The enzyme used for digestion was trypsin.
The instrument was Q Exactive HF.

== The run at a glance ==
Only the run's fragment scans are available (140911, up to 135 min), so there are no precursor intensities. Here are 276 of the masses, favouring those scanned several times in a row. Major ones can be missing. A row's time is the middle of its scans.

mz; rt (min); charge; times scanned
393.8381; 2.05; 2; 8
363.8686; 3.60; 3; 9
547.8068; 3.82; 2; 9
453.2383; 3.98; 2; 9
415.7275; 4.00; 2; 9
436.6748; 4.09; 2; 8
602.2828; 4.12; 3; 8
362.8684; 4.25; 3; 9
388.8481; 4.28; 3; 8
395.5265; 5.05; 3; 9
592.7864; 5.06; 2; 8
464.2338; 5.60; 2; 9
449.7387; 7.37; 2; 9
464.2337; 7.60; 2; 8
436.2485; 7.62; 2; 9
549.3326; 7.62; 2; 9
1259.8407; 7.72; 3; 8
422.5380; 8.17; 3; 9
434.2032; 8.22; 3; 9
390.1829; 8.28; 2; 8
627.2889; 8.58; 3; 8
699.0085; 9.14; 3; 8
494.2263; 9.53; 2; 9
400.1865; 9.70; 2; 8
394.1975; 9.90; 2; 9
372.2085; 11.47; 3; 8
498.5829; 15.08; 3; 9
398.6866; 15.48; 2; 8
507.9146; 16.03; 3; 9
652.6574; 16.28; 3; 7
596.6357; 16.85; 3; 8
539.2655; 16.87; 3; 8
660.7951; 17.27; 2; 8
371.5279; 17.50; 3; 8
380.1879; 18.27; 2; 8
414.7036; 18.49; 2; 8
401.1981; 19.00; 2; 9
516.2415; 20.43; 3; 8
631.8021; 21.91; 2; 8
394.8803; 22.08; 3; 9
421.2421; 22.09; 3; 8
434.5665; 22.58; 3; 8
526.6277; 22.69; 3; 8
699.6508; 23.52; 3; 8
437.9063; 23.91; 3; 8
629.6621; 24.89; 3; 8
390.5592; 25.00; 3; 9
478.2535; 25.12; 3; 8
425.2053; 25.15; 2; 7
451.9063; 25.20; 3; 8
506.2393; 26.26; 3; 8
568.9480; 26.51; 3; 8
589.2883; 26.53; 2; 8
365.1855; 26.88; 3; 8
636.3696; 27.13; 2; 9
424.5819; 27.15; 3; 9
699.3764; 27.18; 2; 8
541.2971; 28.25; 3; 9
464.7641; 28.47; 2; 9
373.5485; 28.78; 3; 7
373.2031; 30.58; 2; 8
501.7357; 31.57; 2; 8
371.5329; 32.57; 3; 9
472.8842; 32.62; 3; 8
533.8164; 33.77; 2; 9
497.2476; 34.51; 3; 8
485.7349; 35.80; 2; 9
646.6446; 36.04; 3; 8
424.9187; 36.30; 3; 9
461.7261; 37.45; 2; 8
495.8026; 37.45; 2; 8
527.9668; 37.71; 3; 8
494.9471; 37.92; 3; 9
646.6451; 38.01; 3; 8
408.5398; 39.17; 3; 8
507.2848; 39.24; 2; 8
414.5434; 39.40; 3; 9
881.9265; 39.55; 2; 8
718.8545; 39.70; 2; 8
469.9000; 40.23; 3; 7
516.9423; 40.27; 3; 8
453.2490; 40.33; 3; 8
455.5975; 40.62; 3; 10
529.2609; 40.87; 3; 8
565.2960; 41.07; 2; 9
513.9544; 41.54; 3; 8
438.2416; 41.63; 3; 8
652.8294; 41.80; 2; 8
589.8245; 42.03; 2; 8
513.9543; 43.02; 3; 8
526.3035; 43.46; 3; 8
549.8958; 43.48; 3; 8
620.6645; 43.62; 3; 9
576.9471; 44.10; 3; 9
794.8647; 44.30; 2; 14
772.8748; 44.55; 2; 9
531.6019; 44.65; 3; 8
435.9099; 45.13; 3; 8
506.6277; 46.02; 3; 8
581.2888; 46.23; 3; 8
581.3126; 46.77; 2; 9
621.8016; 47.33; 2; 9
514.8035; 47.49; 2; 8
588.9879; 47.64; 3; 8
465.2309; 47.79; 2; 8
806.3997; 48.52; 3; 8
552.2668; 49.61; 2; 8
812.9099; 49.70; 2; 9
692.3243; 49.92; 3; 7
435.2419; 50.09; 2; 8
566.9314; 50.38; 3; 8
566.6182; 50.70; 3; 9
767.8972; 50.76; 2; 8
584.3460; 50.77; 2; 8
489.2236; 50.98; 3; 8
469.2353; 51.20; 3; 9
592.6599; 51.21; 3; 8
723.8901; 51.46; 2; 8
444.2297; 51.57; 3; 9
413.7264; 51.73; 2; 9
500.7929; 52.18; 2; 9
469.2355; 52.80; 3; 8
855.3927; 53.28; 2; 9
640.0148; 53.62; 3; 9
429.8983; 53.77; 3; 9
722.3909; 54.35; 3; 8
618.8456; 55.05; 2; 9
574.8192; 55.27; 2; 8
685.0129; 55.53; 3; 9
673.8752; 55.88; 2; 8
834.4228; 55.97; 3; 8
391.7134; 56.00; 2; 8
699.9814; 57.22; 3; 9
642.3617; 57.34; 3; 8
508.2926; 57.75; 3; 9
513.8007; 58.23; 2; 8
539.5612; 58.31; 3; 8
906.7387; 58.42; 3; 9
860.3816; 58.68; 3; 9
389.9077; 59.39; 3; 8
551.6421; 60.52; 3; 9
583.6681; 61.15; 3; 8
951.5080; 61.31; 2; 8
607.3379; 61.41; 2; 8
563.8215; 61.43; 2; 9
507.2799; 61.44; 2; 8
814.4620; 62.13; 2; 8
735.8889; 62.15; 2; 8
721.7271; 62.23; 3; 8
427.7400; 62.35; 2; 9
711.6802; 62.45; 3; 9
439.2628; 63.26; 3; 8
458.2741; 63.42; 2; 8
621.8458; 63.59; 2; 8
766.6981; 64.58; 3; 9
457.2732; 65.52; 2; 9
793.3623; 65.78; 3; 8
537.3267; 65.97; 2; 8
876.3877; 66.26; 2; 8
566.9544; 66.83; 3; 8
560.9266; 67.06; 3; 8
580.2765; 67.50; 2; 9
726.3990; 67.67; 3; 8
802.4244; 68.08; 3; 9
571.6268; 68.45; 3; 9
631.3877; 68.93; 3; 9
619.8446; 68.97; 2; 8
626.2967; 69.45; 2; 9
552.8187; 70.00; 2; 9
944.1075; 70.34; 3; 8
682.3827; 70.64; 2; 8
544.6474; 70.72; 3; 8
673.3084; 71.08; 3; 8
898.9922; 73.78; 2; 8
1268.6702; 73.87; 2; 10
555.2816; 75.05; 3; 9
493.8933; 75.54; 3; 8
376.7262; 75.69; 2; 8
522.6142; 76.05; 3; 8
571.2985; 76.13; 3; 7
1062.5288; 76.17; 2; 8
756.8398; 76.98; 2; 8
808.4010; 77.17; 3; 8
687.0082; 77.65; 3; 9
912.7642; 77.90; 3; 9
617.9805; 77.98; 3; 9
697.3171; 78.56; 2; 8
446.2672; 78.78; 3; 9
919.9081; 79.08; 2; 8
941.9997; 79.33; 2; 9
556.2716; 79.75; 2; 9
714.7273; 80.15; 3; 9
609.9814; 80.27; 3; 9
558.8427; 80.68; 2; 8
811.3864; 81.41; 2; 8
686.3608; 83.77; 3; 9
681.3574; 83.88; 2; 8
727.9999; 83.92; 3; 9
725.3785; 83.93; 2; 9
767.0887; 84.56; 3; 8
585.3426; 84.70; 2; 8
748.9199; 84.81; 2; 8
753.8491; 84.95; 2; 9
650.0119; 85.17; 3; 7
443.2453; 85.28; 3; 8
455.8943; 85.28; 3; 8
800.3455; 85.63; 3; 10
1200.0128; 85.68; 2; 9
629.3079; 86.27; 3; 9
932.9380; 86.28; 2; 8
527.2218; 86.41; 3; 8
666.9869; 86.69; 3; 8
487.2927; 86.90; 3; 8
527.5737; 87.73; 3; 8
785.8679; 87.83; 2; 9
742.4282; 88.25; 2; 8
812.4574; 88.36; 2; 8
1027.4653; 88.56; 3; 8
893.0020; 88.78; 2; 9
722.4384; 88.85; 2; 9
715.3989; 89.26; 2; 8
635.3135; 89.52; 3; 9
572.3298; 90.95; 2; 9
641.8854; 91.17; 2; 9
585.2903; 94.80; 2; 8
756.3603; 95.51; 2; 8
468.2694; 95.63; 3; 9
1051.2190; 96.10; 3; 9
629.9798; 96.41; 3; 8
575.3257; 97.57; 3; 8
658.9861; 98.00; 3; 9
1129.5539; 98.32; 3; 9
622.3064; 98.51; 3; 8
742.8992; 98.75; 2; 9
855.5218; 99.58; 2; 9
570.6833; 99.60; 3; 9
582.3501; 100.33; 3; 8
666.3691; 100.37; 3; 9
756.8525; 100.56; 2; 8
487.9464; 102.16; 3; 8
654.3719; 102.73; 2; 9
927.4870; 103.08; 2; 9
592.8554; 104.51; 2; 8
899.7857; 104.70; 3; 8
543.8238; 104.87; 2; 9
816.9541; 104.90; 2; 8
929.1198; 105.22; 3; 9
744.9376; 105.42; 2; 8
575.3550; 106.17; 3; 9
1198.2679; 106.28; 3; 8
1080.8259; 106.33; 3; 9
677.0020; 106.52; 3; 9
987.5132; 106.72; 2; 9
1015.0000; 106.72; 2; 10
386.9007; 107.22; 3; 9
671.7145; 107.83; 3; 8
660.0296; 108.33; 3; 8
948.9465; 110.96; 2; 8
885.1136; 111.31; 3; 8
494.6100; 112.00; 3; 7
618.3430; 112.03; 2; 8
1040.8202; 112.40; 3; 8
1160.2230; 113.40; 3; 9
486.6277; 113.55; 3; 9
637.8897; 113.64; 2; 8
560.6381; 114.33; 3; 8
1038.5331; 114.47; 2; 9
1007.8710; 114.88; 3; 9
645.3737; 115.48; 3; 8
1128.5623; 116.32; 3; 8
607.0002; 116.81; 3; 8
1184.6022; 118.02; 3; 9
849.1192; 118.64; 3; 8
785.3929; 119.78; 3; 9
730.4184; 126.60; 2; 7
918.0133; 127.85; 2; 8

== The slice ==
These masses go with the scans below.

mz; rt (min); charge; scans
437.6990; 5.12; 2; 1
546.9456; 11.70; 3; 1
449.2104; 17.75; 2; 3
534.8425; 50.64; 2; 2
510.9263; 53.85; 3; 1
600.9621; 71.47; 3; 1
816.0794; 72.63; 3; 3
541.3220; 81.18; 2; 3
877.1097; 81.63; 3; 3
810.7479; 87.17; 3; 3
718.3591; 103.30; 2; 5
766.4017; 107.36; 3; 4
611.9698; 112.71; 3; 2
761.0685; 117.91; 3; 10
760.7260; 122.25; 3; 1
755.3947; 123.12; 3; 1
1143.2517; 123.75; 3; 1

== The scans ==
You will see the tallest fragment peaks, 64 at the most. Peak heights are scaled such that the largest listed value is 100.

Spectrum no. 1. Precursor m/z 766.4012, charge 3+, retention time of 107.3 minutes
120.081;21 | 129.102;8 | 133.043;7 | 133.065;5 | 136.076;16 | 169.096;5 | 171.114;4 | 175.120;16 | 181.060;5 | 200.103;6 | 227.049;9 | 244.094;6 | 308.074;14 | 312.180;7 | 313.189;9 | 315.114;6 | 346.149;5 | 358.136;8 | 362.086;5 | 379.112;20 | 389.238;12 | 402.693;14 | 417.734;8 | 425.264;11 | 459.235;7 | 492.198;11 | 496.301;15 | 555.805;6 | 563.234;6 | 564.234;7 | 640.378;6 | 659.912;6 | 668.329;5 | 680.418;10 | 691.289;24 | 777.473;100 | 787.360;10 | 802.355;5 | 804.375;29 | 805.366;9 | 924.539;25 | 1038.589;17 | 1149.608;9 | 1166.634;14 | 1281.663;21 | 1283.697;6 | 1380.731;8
Ion assignments: 175.120 y1 +R, 312.180 y2 +H, 425.264 y3 +I, 496.301 y4 +A, 680.418 y6 +AI, 777.473 y7 +P, 389.238 y7++, 924.539 y8 +F, 1038.589 y9 +N, 1166.634 y10 +Q, 1281.663 y11 +D, 1380.731 y12 +V, 308.074 b2 +C(+57.02)M(+15.99), 379.112 b3 +A, 492.198 b4 +L, 563.234 b5 +A, 691.289 b6 +Q, 804.375 b7 +L, 1149.608 y10-NH3, 315.114 b3-CH4SO, 787.360 b7-NH3, 133.043 a1, 169.096 internal PA, 200.103 internal AQ, 244.094 internal DQ, 313.189 internal LAQ, 358.136 internal DQN, 120.081 imm. F
Assignment: C(+57.02)M(+15.99)ALAQLLVDQNFPAIAIHR
Assignment confidence: firm
Runners-up: none found

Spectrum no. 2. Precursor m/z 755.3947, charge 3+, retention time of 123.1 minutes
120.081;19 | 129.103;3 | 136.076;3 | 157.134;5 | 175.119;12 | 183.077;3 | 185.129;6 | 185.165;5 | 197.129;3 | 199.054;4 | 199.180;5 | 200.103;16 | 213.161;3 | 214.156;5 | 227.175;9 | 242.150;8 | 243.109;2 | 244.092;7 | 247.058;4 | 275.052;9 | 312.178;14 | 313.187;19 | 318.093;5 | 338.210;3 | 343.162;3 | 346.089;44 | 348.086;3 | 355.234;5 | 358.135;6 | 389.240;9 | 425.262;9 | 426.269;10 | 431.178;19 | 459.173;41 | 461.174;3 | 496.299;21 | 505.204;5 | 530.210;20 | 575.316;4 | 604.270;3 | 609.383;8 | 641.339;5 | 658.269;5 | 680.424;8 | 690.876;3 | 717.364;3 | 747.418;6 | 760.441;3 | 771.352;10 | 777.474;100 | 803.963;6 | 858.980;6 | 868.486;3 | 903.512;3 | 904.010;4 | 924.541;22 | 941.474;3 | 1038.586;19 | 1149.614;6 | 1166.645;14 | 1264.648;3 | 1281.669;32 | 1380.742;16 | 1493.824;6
Against scan 1, this peptide measures about 33.02 Da lighter. Shared peaks include scan 1's y6, y7, y7++, y8, y9, y10, y11 and y12. Moved by the same mass: that scan's b2 to 275.052, b3 to 346.089, b4 to 459.173, b5 to 530.210, b6 to 658.269.
Ion assignments: 175.119 y1 +R, 312.178 y2 +H, 425.262 y3 +I, 496.299 y4 +A, 609.383 y5 +I, 680.424 y6 +A, 777.474 y7 +P, 389.240 y7++, 924.541 y8 +F, 1038.586 y9 +N, 1166.645 y10 +Q, 1281.669 y11 +D, 641.339 y11++, 1380.742 y12 +V, 690.876 y12++, 1493.824 y13 +L, 747.418 y13++, 803.963 y14++ +L, 903.512 y16++ +AQ, 275.052 b2 +C(+39.99)M, 346.089 b3 +A, 459.173 b4 +L, 530.210 b5 +A, 658.269 b6 +Q, 771.352 b7 +L, 760.441 y7-NH3, 1149.614 y10-NH3, 575.316 y10-NH3++, 1264.648 y11-NH3, 858.980 y15-H2O++, 247.058 a2, 318.093 a3, 431.178 a4, 157.134 internal AL-CO, 185.129 internal AL, 185.165 internal LV-CO, 199.180 internal LL-CO, 200.103 internal AQ, 213.161 internal LV, 214.156 internal QL-CO, 227.175 internal LL, 242.150 internal QL, 243.109 internal QN, 244.092 internal DQ, 313.187 internal LAQ, 343.162 internal VDQ, 355.234 internal QLL, 358.135 internal DQN, 426.269 internal LAQL, 505.204 internal DQNF, 120.081 imm. F, 904.010 y16++ iso1
Assignment: C(+39.99)MALAQLLVDQNFPAIAIHR
Assignment confidence: fair
Runners-up: none found

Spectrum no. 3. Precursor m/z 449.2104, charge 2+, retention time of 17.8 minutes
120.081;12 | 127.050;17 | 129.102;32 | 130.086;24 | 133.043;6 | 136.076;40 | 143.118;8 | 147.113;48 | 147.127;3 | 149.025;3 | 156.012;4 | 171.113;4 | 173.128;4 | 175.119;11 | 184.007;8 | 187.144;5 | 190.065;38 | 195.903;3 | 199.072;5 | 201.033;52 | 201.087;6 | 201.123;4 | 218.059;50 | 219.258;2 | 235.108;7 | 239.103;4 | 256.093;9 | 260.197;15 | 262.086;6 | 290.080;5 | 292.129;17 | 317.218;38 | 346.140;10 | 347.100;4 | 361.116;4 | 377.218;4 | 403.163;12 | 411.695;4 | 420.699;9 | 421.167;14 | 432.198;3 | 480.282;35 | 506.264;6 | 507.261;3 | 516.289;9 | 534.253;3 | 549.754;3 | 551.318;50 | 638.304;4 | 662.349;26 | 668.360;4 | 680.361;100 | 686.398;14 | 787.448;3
Ion assignments: 147.113 y1 +K, 260.197 y2 +L, 317.218 y3 +G, 480.282 y4 +Y, 551.318 y5 +A, 680.361 y6 +E, 420.699 y7++ +C(+57.02), 218.059 b2 +GC(+57.02), 347.100 b3 +E, 129.102 y1-H2O, 130.086 y1-NH3, 662.349 y6-H2O, 411.695 y7-H2O++, 190.065 a2, 143.118 internal GL-CO, 171.113 internal GL, 201.087 internal EA, 235.108 internal AY, 262.086 internal C(+57.02)E-CO, 290.080 internal C(+57.02)E, 292.129 internal AYG, 361.116 internal C(+57.02)EA, 133.043 imm. C(cam), 136.076 imm. Y
Assignment: GC(+57.02)EAYGLK
Assignment confidence: firm
Runners-up: none found

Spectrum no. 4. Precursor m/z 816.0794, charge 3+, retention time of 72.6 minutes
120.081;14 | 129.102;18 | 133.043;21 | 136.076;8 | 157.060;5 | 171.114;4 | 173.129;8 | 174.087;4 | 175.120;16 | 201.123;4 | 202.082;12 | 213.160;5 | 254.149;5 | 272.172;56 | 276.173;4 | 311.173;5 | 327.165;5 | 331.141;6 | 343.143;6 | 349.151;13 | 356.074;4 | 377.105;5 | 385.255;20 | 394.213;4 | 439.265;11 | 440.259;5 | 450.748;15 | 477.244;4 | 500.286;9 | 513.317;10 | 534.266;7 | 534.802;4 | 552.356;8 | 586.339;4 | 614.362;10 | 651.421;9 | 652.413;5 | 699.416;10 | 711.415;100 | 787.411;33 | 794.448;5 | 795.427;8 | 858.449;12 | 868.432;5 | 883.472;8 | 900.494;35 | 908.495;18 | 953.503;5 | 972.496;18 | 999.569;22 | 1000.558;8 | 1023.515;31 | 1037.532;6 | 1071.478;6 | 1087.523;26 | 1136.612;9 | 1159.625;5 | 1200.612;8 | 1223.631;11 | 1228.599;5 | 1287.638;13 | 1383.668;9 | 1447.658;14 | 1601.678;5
Ion assignments: 175.120 y1 +R, 272.172 y2 +P, 385.255 y3 +L, 513.317 y4 +Q, 614.362 y5 +T, 711.415 y6 +P, 858.449 y7 +M(+15.99), 972.496 y8 +N, 1087.523 y9 +D, 1200.612 y10 +I, 1287.638 y11 +S, 1447.658 y12 +C(+57.02), 202.082 b2 +NS, 349.151 b3 +F, 477.244 b4 +K, 534.266 b5 +G, 787.411 b8 +PGV, 394.213 b8++, 900.494 b9 +L, 450.748 b9++, 999.569 b10 +V, 500.286 b10++, 794.448 y7-CH4SO, 908.495 y8-CH4SO, 1136.612 y10-CH4SO, 1223.631 y11-CH4SO, 1383.668 y12-CH4SO, 331.141 b3-H2O, 883.472 b9-NH3, 1228.599 b12-H2O, 174.087 a2, 173.129 internal SI-CO, 201.123 internal SI, 213.160 internal VL, 254.149 internal PGV, 276.173 internal FK, 311.173 internal GPGV, 327.165 internal PTQ, 120.081 imm. F, 133.043 imm. C(cam)
Assignment: NSFKGPGVLVC(+57.02)SIDNM(+15.99)PTQLPR
Assignment confidence: firm
Runners-up: none found

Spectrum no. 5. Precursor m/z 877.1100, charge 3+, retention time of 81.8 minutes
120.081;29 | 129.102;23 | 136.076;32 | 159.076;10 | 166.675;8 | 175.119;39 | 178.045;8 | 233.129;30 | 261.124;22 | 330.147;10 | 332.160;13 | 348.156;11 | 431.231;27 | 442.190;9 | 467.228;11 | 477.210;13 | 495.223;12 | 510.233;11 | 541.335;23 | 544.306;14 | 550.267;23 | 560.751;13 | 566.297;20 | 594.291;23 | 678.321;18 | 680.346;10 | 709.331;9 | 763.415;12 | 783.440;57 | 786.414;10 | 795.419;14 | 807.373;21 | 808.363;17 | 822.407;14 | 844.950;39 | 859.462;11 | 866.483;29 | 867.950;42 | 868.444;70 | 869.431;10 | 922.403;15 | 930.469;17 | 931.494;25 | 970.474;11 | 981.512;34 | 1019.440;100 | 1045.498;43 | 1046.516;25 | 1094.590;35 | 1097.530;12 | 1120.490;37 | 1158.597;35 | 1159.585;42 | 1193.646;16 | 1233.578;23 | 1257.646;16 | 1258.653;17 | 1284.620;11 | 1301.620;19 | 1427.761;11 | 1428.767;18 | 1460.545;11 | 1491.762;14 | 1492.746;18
Ion assignments: 175.119 y1 +R, 550.267 y4 +PYD, 678.321 y6 +GA, 807.373 y7 +E, 922.403 y8 +D, 1019.440 y9 +P, 510.233 y9++, 1120.490 y10 +T, 560.751 y10++, 1233.578 y11 +L, 1491.762 b14-NH3, 844.950 b16-H2O++, 159.076 a2, 332.160 internal APY, 136.076 imm. Y
Assignment: ADIARLADDNLNLLTPDEGAPYDR isolated at M+1
Assignment confidence: fair
Runners-up: ADIARLADDNLN(+0.98)LLTPDEGAPYDR, speculative
The extra dalton could be deamidation or an isotope peak.

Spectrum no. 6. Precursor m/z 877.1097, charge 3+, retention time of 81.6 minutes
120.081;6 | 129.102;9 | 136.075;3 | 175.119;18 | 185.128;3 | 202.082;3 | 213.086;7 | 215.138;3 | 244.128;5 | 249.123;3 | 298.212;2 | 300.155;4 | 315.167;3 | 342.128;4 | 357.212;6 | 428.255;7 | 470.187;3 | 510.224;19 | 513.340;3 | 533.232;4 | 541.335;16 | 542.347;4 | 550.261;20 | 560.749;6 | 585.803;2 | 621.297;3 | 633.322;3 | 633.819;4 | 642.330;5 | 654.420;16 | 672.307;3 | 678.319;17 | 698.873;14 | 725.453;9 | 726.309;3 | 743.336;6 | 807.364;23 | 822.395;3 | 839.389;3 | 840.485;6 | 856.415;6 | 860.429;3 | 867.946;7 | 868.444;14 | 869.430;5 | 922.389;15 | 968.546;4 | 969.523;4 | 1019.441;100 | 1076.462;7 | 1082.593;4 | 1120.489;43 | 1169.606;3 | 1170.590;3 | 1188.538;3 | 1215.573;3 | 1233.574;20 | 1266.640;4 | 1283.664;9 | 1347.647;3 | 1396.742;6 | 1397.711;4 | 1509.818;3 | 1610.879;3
Ion assignments: 175.119 y1 +R, 550.261 y4 +PYD, 621.297 y5 +A, 678.319 y6 +G, 807.364 y7 +E, 922.389 y8 +D, 1019.441 y9 +P, 510.224 y9++, 1120.489 y10 +T, 560.749 y10++, 1233.574 y11 +L, 300.155 b3 +ADI, 533.232 y4-NH3, 1215.573 y11-H2O, 185.128 internal IA, 213.086 internal PD, 215.138 internal LT, 342.128 internal PDE, 470.187 internal PDEGA, 136.075 imm. Y
Assignment: ADIARLADDNLNLLTPDEGAPYDR isolated at M+1
Assignment confidence: good
Runners-up: none found

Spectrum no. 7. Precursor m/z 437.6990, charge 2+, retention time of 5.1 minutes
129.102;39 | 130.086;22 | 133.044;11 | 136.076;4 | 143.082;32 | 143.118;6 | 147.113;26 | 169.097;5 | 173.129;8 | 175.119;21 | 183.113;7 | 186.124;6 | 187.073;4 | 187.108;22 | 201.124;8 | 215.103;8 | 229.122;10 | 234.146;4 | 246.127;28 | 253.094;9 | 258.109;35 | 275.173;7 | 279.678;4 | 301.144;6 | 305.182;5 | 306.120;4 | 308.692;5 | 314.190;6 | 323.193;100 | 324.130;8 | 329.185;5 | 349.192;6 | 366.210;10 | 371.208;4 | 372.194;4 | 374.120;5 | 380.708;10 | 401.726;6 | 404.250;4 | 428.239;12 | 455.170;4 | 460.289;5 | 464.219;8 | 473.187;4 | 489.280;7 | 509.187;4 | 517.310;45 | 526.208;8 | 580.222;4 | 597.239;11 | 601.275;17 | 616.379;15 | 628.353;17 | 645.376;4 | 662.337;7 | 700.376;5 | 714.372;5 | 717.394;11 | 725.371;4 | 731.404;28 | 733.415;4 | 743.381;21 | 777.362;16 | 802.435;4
Ion assignments: 147.113 y1 +K, 349.192 y3 +AM, 464.219 y4 +D, 601.275 y5 +H, 301.144 y5++, 714.372 y6 +L, 526.208 b4, 597.239 b5 +A, 129.102 y1-H2O, 130.086 y1-NH3, 133.044 a1, 246.127 a2
Assignment: C(+57.02)LHDAMK
Assignment confidence: firm
Runners-up: none found

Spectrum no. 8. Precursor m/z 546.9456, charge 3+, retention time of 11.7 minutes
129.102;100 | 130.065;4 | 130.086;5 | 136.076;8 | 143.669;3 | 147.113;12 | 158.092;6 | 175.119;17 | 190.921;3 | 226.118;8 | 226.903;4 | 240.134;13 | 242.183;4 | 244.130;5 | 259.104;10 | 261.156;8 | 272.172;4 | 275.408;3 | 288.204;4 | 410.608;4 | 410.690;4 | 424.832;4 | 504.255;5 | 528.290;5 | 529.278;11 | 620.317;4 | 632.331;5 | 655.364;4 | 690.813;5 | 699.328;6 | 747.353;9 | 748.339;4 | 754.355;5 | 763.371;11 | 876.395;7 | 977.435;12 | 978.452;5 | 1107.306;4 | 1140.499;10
Ion assignments: 147.113 y1 +K, 261.156 y2 +N, 632.331 y5 +EEL, 876.395 y7 +DE, 977.435 y8 +T, 1140.499 y9 +Y, 699.328 y11++ +EK, 763.371 y12++ +K, 242.183 b2 +IK, 504.255 b8++, 129.102 y1-H2O, 130.086 y1-NH3, 244.130 y2-NH3, 690.813 y11-NH3++, 754.355 y12-H2O++, 136.076 imm. Y
Assignment: IKEKYTDEEELNK
Assignment confidence: firm
Runners-up: none found

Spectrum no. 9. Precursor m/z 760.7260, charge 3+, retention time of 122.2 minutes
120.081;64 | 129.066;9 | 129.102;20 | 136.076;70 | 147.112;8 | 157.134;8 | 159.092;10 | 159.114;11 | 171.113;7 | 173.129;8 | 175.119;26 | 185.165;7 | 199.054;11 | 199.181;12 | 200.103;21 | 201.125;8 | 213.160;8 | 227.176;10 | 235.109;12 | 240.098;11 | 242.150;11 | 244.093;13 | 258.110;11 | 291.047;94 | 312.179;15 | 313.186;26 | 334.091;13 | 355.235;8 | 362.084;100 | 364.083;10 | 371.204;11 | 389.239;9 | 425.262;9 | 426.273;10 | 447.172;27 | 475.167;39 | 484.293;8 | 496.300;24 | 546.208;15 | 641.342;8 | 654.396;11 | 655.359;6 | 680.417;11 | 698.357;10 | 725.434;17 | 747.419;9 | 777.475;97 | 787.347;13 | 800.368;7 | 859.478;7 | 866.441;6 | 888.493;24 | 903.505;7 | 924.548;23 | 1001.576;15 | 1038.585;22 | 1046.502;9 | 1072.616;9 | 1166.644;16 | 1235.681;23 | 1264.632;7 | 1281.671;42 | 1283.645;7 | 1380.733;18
Against scan 1, the neutral mass is about 17.03 Da lighter. The peaks in common include scan 1's y6, y7, y7++, y8, y9, y10, y11 and y12. Moved by the same mass: scan 1's b2 to 291.047, b3 to 362.084, b4 to 475.167, b5 to 546.208, b7 to 787.347.
Ion assignments: 175.119 y1 +R, 312.179 y2 +H, 425.262 y3 +I, 496.300 y4 +A, 680.417 y6 +AI, 777.475 y7 +P, 389.239 y7++, 924.548 y8 +F, 1038.585 y9 +N, 1166.644 y10 +Q, 1281.671 y11 +D, 641.342 y11++, 1380.733 y12 +V, 747.419 y13++ +L, 903.505 y16++ +AQL, 291.047 b2 +C(+39.99)M(+15.99), 362.084 b3 +A, 475.167 b4 +L, 546.208 b5 +A, 787.347 b7 +QL, 1264.632 y11-NH3, 859.478 y15-NH3++, 334.091 a3, 447.172 a4, 185.165 internal LV-CO, 199.181 internal LL-CO, 200.103 internal AQ, 213.160 internal LV, 227.176 internal LL, 242.150 internal QL, 244.093 internal DQ, 313.186 internal LAQ, 355.235 internal QLL, 426.273 internal LAQL, 120.081 imm. F
Assignment: C(+39.99)M(+15.99)ALAQLLVDQNFPAIAIHR
Assignment confidence: good
Runners-up: none found

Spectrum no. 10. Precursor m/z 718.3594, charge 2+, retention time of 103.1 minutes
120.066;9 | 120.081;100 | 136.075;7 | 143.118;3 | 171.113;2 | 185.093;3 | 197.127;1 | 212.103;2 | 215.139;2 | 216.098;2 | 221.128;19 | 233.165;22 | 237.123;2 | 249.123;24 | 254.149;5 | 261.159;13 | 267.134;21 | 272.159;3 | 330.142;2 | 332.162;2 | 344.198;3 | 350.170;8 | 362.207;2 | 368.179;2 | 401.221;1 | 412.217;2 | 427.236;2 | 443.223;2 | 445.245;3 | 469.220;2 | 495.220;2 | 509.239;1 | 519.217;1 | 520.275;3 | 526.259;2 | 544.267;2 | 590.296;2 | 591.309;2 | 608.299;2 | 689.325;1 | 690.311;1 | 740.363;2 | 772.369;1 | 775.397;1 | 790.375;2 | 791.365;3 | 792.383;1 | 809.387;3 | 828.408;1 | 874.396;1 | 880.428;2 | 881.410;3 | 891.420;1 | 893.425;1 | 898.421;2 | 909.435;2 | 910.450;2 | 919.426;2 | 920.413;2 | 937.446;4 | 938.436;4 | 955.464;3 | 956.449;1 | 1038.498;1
Ion assignments: 120.066 y1 +T, 267.134 y2 +F, 368.179 y3 +T, 261.159 b2 +IF, 362.207 b3 +T, 740.363 b6 +TYN, 898.421 b8 +SA, 955.464 b9 +G, 249.123 y2-H2O, 350.170 y3-H2O, 520.275 y5-H2O, 591.309 y6-H2O, 792.383 y8-H2O, 956.449 y9-NH3, 344.198 b3-H2O, 445.245 b4-H2O, 608.299 b5-H2O, 809.387 b7-H2O, 880.428 b8-H2O, 881.410 b8-NH3, 937.446 b9-H2O, 938.436 b9-NH3, 233.165 a2, 143.118 internal GL-CO, 171.113 internal GL, 197.127 internal LT-H2O, 215.139 internal LT, 216.098 internal SAG, 254.149 internal GLT-H2O, 272.159 internal GLT, 330.142 internal NSAG, 120.081 imm. F, 136.075 imm. Y
Assignment: IFTTYNSAGLTFT
Assignment confidence: firm
Runners-up: none found

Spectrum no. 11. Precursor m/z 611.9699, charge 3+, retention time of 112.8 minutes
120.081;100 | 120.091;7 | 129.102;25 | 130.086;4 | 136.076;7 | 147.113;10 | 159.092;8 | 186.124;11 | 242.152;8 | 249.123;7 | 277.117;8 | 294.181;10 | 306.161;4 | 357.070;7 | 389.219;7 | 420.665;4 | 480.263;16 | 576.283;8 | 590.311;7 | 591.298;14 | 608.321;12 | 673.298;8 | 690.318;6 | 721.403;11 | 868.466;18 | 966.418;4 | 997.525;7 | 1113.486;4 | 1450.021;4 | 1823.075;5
Ion assignments: 147.113 y1 +K, 294.181 y2 +F, 480.263 y3 +W, 608.321 y4 +Q, 721.403 y5 +L, 868.466 y6 +F, 997.525 y7 +E, 186.124 b2 +GK, 576.283 b5 +FQD, 690.318 b6 +N, 966.418 b8 +FE, 1113.486 b9 +F, 129.102 y1-H2O, 130.086 y1-NH3, 590.311 y4-H2O, 591.298 y4-NH3, 673.298 b6-NH3, 242.152 internal LQ, 249.123 internal FE-CO, 277.117 internal FE, 389.219 internal FLQ, 120.081 imm. F, 159.092 imm. W
Assignment: GKFQDNFEFLQWFK
Assignment confidence: firm
Runners-up: none found

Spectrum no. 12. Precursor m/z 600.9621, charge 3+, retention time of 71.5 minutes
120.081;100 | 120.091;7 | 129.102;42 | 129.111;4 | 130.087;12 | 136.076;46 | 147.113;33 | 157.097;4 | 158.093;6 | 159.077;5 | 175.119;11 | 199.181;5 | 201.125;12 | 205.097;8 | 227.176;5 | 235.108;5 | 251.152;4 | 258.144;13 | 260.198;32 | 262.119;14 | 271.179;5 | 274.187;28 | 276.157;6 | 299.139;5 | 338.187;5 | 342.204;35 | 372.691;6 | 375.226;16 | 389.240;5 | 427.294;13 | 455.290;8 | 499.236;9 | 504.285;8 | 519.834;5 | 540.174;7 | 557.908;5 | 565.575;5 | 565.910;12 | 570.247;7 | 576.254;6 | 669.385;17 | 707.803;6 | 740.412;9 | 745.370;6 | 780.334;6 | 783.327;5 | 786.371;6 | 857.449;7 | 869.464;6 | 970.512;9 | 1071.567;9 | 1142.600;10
Ion assignments: 175.119 y1 +R, 669.385 y5, 869.464 y7 +EA, 970.512 y8 +T, 1071.567 y9 +T, 1142.600 y10 +A, 205.097 b2 +FG, 262.119 b3 +G, 158.093 y1-NH3, 120.081 imm. F, 136.076 imm. Y
Assignment: FGGAYYATTEAPFLHR
Assignment confidence: firm
Runners-up: none found

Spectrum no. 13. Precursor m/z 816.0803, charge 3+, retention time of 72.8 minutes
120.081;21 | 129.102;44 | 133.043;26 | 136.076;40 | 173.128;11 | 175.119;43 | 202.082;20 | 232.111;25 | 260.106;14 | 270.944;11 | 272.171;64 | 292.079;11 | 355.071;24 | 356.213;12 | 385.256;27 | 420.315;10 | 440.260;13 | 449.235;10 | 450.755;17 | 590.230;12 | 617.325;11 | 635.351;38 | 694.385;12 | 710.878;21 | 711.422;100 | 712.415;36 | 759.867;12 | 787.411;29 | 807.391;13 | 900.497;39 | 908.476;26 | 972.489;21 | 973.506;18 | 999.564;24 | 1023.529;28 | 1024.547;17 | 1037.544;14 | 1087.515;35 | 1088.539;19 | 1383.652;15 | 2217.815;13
The same precursor as scan 4 and at about the same time. Recurring here: that scan's b9++, b10, y1, y2, y3, y6, y8 and y9.
Ion assignments: 175.119 y1 +R, 272.171 y2 +P, 385.256 y3 +L, 711.422 y6 +PTQ, 356.213 y6++, 972.489 y8 +NM(+15.99), 1087.515 y9 +D, 908.476 y16++, 202.082 b2 +NS, 787.411 b8, 900.497 b9 +L, 450.755 b9++, 999.564 b10 +V, 694.385 y6-NH3, 1023.529 y9-CH4SO, 232.111 internal VC(+57.02)-CO, 260.106 internal VC(+57.02), 120.081 imm. F, 133.043 imm. C(cam)
Assignment: NSFKGPGVLVC(+57.02)SIDNM(+15.99)PTQLPR
Assignment confidence: firm
Runners-up: none found

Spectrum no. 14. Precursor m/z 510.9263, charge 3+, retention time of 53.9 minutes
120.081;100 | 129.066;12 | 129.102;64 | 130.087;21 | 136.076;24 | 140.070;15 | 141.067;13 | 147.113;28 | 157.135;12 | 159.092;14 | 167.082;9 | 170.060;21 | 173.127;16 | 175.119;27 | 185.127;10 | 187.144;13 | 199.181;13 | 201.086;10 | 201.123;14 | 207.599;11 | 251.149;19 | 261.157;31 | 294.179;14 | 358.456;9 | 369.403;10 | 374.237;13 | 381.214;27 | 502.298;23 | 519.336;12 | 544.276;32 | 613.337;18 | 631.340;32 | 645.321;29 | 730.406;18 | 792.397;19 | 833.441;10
Ion assignments: no ion series assigned
Assignment: no peptide assigned

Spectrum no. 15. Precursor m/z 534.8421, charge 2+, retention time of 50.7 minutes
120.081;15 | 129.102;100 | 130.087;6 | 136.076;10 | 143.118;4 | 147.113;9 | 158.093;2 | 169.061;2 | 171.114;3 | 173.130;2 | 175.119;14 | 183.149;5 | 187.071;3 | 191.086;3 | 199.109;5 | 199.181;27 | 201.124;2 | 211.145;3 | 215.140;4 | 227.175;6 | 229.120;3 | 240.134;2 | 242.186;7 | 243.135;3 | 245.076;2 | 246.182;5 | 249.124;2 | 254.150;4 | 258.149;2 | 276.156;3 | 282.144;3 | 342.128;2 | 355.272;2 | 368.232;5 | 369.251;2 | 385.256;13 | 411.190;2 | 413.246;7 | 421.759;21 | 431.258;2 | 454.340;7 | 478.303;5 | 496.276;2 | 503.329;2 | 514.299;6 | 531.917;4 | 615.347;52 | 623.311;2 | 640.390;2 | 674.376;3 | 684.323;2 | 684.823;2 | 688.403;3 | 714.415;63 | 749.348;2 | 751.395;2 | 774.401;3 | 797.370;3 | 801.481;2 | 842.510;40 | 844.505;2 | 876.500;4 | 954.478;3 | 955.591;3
Ion assignments: 175.119 y1 +R, 385.256 y3 +PI, 514.299 y4 +E, 615.347 y5 +T, 714.415 y6 +V, 842.510 y7 +K, 421.759 y7++, 955.591 y8 +L, 478.303 y8++, 227.175 b2 +LL, 355.272 b3 +K, 454.340 b4 +V, 158.093 y1-NH3, 368.232 y3-NH3, 413.246 y7-NH3++, 199.181 a2, 173.130 internal VT-CO, 183.149 internal PI-CO, 201.124 internal VT, 211.145 internal PI, 242.186 internal LK
Assignment: LLKVTEPIR
Assignment confidence: firm
Runners-up: none found

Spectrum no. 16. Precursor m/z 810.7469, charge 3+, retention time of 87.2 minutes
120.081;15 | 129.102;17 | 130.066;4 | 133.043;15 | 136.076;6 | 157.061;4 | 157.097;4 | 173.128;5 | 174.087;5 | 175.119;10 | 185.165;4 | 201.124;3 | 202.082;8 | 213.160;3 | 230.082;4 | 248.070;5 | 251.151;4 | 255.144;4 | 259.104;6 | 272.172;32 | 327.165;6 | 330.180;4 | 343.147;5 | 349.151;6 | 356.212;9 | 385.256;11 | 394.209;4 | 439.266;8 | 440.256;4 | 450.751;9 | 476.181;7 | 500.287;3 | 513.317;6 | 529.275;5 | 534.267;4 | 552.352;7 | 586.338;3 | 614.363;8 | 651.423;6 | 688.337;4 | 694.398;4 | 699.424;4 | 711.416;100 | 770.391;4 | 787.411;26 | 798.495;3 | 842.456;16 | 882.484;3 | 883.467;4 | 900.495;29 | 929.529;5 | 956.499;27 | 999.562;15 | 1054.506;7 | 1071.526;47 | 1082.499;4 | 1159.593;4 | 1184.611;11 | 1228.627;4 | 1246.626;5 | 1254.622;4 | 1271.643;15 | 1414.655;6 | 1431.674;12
Relative to scan 4, the neutral mass is about 16.00 Da lighter. The peaks in common include scan 4's b10, b10++, y1, y2, y3, y4, y5 and y6. Moved by the same mass: scan 4's y7 to 842.456, y8 to 956.499, y9 to 1071.526, y10 to 1184.611, y11 to 1271.643.
Ion assignments: 175.119 y1 +R, 272.172 y2 +P, 385.256 y3 +L, 513.317 y4 +Q, 614.363 y5 +T, 711.416 y6 +P, 356.212 y6++, 842.456 y7 +M, 956.499 y8 +N, 1071.526 y9 +D, 1184.611 y10 +I, 1271.643 y11 +S, 1431.674 y12 +C(+57.02), 202.082 b2 +NS, 349.151 b3 +F, 534.267 b5 +KG, 688.337 b7 +PG, 787.411 b8 +V, 394.209 b8++, 900.495 b9 +L, 450.751 b9++, 999.562 b10 +V, 500.287 b10++, 1159.593 b11 +C(+57.02), 1246.626 b12 +S, 255.144 y2-NH3, 1054.506 y9-NH3, 1254.622 y11-NH3, 1414.655 y12-NH3, 770.391 b8-NH3, 882.484 b9-H2O, 883.467 b9-NH3, 174.087 a2, 129.102 internal GV-CO, 157.097 internal GV, 173.128 internal SI-CO, 185.165 internal VL-CO, 201.124 internal SI, 213.160 internal VL, 248.070 internal C(+57.02)S, 327.165 internal PTQ, 343.147 internal NMP, 476.181 internal C(+57.02)SID, 120.081 imm. F, 133.043 imm. C(cam)
Assignment: NSFKGPGVLVC(+57.02)SIDNMPTQLPR
Assignment confidence: firm
Runners-up: none found

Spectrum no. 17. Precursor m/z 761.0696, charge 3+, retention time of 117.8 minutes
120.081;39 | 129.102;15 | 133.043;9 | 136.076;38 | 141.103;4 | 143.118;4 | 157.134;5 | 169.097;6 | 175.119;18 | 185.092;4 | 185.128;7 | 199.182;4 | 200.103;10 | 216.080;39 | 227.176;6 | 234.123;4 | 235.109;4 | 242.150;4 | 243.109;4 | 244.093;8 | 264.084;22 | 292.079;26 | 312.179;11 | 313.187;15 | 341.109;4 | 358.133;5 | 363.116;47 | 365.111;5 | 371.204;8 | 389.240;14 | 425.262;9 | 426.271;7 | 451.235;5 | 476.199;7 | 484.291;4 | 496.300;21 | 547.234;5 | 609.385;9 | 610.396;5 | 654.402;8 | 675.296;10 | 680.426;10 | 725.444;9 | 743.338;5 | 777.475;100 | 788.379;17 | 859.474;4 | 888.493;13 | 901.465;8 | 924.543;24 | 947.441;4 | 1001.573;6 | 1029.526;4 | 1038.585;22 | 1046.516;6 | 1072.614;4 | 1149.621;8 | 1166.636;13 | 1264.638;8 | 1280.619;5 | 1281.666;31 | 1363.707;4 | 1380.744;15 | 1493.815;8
Against scan 1, this peptide measures about 15.99 Da lighter. Shared peaks include that scan's y6, y7, y7++, y8, y9, y10, y11 and y12. Moved by the same mass: scan 1's b2 to 292.079, b3 to 363.116, b4 to 476.199, b5 to 547.234, b6 to 675.296.
Ion assignments: 175.119 y1 +R, 312.179 y2 +H, 425.262 y3 +I, 496.300 y4 +A, 609.385 y5 +I, 680.426 y6 +A, 777.475 y7 +P, 389.240 y7++, 924.543 y8 +F, 1038.585 y9 +N, 1166.636 y10 +Q, 1281.666 y11 +D, 1380.744 y12 +V, 1493.815 y13 +L, 292.079 b2 +C(+57.02)M, 363.116 b3 +A, 476.199 b4 +L, 547.234 b5 +A, 675.296 b6 +Q, 788.379 b7 +L, 901.465 b8 +L, 1149.621 y10-NH3, 1264.638 y11-NH3, 1363.707 y12-NH3, 859.474 y15-NH3++, 133.043 a1, 264.084 a2, 141.103 internal PA-CO, 157.134 internal AL-CO, 169.097 internal PA, 185.128 internal AL, 199.182 internal LL-CO, 200.103 internal AQ, 227.176 internal LL, 242.150 internal QL, 243.109 internal QN, 244.093 internal DQ, 313.187 internal LAQ, 426.271 internal LAQL, 120.081 imm. F
Assignment: C(+57.02)MALAQLLVDQNFPAIAIHR
Assignment confidence: firm
Runners-up: none found

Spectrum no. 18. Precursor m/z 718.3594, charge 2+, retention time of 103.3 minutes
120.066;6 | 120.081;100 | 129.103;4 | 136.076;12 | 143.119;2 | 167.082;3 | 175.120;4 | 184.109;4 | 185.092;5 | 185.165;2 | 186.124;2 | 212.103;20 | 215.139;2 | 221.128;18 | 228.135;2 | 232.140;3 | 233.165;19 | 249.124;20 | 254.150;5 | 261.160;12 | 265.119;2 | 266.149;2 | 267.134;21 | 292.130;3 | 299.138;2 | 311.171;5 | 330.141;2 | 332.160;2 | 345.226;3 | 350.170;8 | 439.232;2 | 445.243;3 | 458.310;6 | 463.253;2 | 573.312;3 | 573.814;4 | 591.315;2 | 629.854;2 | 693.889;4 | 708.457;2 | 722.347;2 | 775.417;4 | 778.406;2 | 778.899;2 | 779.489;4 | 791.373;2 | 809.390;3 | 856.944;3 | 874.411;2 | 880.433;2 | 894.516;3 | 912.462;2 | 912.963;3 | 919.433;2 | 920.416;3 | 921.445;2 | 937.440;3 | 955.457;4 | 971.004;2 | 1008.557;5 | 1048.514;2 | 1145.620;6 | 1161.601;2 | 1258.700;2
Same precursor as scan 10 and at about the same time. The peaks in common include scan 10's b2, b9, y1 and y2.
Ion assignments: 120.066 y1 +T, 267.134 y2 +F, 261.160 b2 +IF, 463.253 b4 +TT, 955.457 b9, 249.124 y2-H2O, 350.170 y3-H2O, 591.315 y6-H2O, 445.243 b4-H2O, 722.347 b6-H2O, 809.390 b7-H2O, 937.440 b9-H2O, 233.165 a2, 215.139 internal LT, 265.119 internal TY, 330.141 internal NSAG, 120.081 imm. F, 136.076 imm. Y
Assignment: IFTTYNSAGLTFT
Assignment confidence: good
Runners-up: none found

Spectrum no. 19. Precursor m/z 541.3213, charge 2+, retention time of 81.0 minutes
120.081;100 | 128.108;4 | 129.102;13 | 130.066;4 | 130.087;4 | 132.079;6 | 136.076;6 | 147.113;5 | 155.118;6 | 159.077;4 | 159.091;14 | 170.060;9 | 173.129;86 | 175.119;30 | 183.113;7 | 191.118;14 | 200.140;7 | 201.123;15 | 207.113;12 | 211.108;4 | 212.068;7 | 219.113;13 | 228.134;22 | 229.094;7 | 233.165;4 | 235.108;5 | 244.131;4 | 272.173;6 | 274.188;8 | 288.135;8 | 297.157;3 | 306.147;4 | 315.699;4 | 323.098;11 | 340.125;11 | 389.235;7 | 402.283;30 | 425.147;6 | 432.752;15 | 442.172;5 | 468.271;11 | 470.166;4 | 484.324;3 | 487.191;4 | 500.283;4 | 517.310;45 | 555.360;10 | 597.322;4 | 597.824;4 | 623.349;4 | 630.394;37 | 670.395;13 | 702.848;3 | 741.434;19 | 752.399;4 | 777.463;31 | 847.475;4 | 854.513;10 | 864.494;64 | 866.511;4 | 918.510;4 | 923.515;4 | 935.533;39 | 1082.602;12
Ion assignments: 175.119 y1 +R, 272.173 y2 +P, 484.324 y4 +LV, 555.360 y5 +A, 670.395 y6 +D, 741.434 y7 +A, 854.513 y8 +L, 228.134 b2 +LN, 211.108 b2-NH3, 200.140 a2
Assignment: LNLADALVPR
Assignment confidence: good
Runners-up: none found
Likely interfering peptide: FASFIDKVR, 2+, precursor 541.80. Ions: 219.113 b2, 274.188 y2, 306.147 b3, 402.283 y3, 517.310 y4, 630.394 y5, 777.463 y6, 864.494 y7, 935.533 y8

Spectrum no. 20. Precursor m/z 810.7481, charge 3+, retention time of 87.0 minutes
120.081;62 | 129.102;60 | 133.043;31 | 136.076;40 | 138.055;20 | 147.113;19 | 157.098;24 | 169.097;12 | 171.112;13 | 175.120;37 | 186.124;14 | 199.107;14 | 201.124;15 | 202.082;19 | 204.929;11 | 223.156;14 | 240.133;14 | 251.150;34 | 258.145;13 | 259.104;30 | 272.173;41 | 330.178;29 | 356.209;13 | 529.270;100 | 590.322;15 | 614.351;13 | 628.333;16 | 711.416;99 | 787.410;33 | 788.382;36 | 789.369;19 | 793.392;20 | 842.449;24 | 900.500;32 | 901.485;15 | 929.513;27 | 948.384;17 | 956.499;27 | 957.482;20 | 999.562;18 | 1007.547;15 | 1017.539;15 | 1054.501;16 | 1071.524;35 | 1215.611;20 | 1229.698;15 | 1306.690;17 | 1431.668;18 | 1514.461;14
Same precursor as scan 16 and at about the same time. Shared peaks include scan 16's y1, y2, y6, y6++, y7, y8, y9 and y12.
Ion assignments: 175.120 y1 +R, 272.173 y2 +P, 711.416 y6, 356.209 y6++, 842.449 y7 +M, 956.499 y8 +N, 1071.524 y9 +D, 1431.668 y12 +C(+57.02)SI, 202.082 b2 +NS, 787.410 b8, 900.500 b9 +L, 999.562 b10 +V, 1054.501 y9-NH3, 1215.611 prec++, 120.081 imm. F, 133.043 imm. C(cam)
Assignment: NSFKGPGVLVC(+57.02)SIDNMPTQLPR
Assignment confidence: firm
Runners-up: none found

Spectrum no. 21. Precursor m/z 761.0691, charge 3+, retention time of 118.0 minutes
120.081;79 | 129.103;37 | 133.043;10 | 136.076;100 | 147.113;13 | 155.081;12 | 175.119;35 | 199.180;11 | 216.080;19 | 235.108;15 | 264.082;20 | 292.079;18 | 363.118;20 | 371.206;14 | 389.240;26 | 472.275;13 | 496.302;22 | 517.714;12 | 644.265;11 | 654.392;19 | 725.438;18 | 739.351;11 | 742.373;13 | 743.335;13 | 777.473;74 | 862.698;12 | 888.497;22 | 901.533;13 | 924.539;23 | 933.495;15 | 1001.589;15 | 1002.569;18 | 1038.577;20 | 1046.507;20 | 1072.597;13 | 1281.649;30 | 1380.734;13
The same precursor as scan 17 and at about the same time. Recurring here: that scan's y1, y4, y7, y7++, y8, y9, y11 and y12.
Ion assignments: 175.119 y1 +R, 496.302 y4 +AIH, 777.473 y7 +PAI, 389.240 y7++, 924.539 y8 +F, 1038.577 y9 +N, 1281.649 y11 +DQ, 1380.734 y12 +V, 292.079 b2 +C(+57.02)M, 363.118 b3 +A, 133.043 a1, 264.082 a2, 120.081 imm. F
Assignment: C(+57.02)MALAQLLVDQNFPAIAIHR
Assignment confidence: good
Runners-up: none found

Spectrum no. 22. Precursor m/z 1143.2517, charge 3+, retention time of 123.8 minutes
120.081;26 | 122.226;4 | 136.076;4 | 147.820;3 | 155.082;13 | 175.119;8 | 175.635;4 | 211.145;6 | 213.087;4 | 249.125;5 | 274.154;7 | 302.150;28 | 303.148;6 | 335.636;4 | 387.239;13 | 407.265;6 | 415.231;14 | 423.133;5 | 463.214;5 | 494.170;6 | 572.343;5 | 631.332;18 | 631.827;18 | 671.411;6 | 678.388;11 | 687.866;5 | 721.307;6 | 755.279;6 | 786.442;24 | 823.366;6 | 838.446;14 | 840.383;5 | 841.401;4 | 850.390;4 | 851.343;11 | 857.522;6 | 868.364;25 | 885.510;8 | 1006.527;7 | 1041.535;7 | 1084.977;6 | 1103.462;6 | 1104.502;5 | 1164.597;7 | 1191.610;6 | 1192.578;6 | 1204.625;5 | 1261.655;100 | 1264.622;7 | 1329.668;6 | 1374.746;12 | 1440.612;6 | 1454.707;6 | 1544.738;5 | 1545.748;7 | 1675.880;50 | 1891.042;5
Ion assignments: 175.119 y1 +R, 678.388 y6, 1006.527 y9 +AQE, 1164.597 y11 +GT, 1261.655 y12 +P, 631.332 y12++, 1374.746 y13 +L, 687.866 y13++, 1675.880 y16 +PGF, 838.446 y16++, 423.133 b3 +FC(+57.02)D, 494.170 b4 +A, 755.279 b6 +FN, 868.364 b7 +I, 851.343 b7-NH3, 155.082 internal PG, 211.145 internal IP, 249.125 internal TF, 302.150 internal PGF, 415.231 internal PGFL, 572.343 internal PIITF, 671.411 internal PIITFV, 120.081 imm. F, 136.076 imm. Y
Assignment: FC(+57.02)DAFNIPIITFVDVPGFLPGTAQEYGGIIR
Assignment confidence: good
Runners-up: none found

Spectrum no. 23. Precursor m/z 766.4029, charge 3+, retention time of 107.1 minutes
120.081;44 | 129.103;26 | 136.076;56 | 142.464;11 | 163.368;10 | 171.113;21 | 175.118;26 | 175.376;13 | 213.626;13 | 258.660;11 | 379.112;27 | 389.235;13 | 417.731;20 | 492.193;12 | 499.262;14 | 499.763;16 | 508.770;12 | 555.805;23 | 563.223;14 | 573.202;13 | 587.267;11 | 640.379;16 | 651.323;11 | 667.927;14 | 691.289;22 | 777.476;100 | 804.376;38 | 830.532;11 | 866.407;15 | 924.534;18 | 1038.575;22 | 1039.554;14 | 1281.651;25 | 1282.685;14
The same precursor as scan 1 and at about the same time. Shared peaks include that scan's b6, b7, y1, y7, y7++, y8, y9 and y11.
Ion assignments: 175.118 y1 +R, 777.476 y7, 389.235 y7++, 924.534 y8 +F, 1038.575 y9 +N, 1281.651 y11 +DQ, 379.112 b3 +C(+57.02)M(+15.99)A, 492.193 b4 +L, 563.223 b5 +A, 691.289 b6 +Q, 804.376 b7 +L, 120.081 imm. F
Assignment: C(+57.02)M(+15.99)ALAQLLVDQNFPAIAIHR
Assignment confidence: firm
Runners-up: none found

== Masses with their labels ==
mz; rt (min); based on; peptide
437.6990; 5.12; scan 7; C(+57.02)LHDAMK
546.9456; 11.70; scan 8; IKEKYTDEEELNK
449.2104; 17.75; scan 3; GC(+57.02)EAYGLK
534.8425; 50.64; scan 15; LLKVTEPIR
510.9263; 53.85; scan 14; not assigned
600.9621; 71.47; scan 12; FGGAYYATTEAPFLHR
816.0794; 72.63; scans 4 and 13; NSFKGPGVLVC(+57.02)SIDNM(+15.99)PTQLPR
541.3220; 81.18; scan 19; LNLADALVPR
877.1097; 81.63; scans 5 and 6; ADIARLADDNLNLLTPDEGAPYDR isolated at M+1
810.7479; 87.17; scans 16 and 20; NSFKGPGVLVC(+57.02)SIDNMPTQLPR
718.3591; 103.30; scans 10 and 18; IFTTYNSAGLTFT
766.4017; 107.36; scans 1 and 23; C(+57.02)M(+15.99)ALAQLLVDQNFPAIAIHR
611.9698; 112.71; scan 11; GKFQDNFEFLQWFK
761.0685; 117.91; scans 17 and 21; C(+57.02)MALAQLLVDQNFPAIAIHR
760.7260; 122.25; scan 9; C(+39.99)M(+15.99)ALAQLLVDQNFPAIAIHR
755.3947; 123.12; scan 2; C(+39.99)MALAQLLVDQNFPAIAIHR (uncertain)
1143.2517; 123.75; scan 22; FC(+57.02)DAFNIPIITFVDVPGFLPGTAQEYGGIIR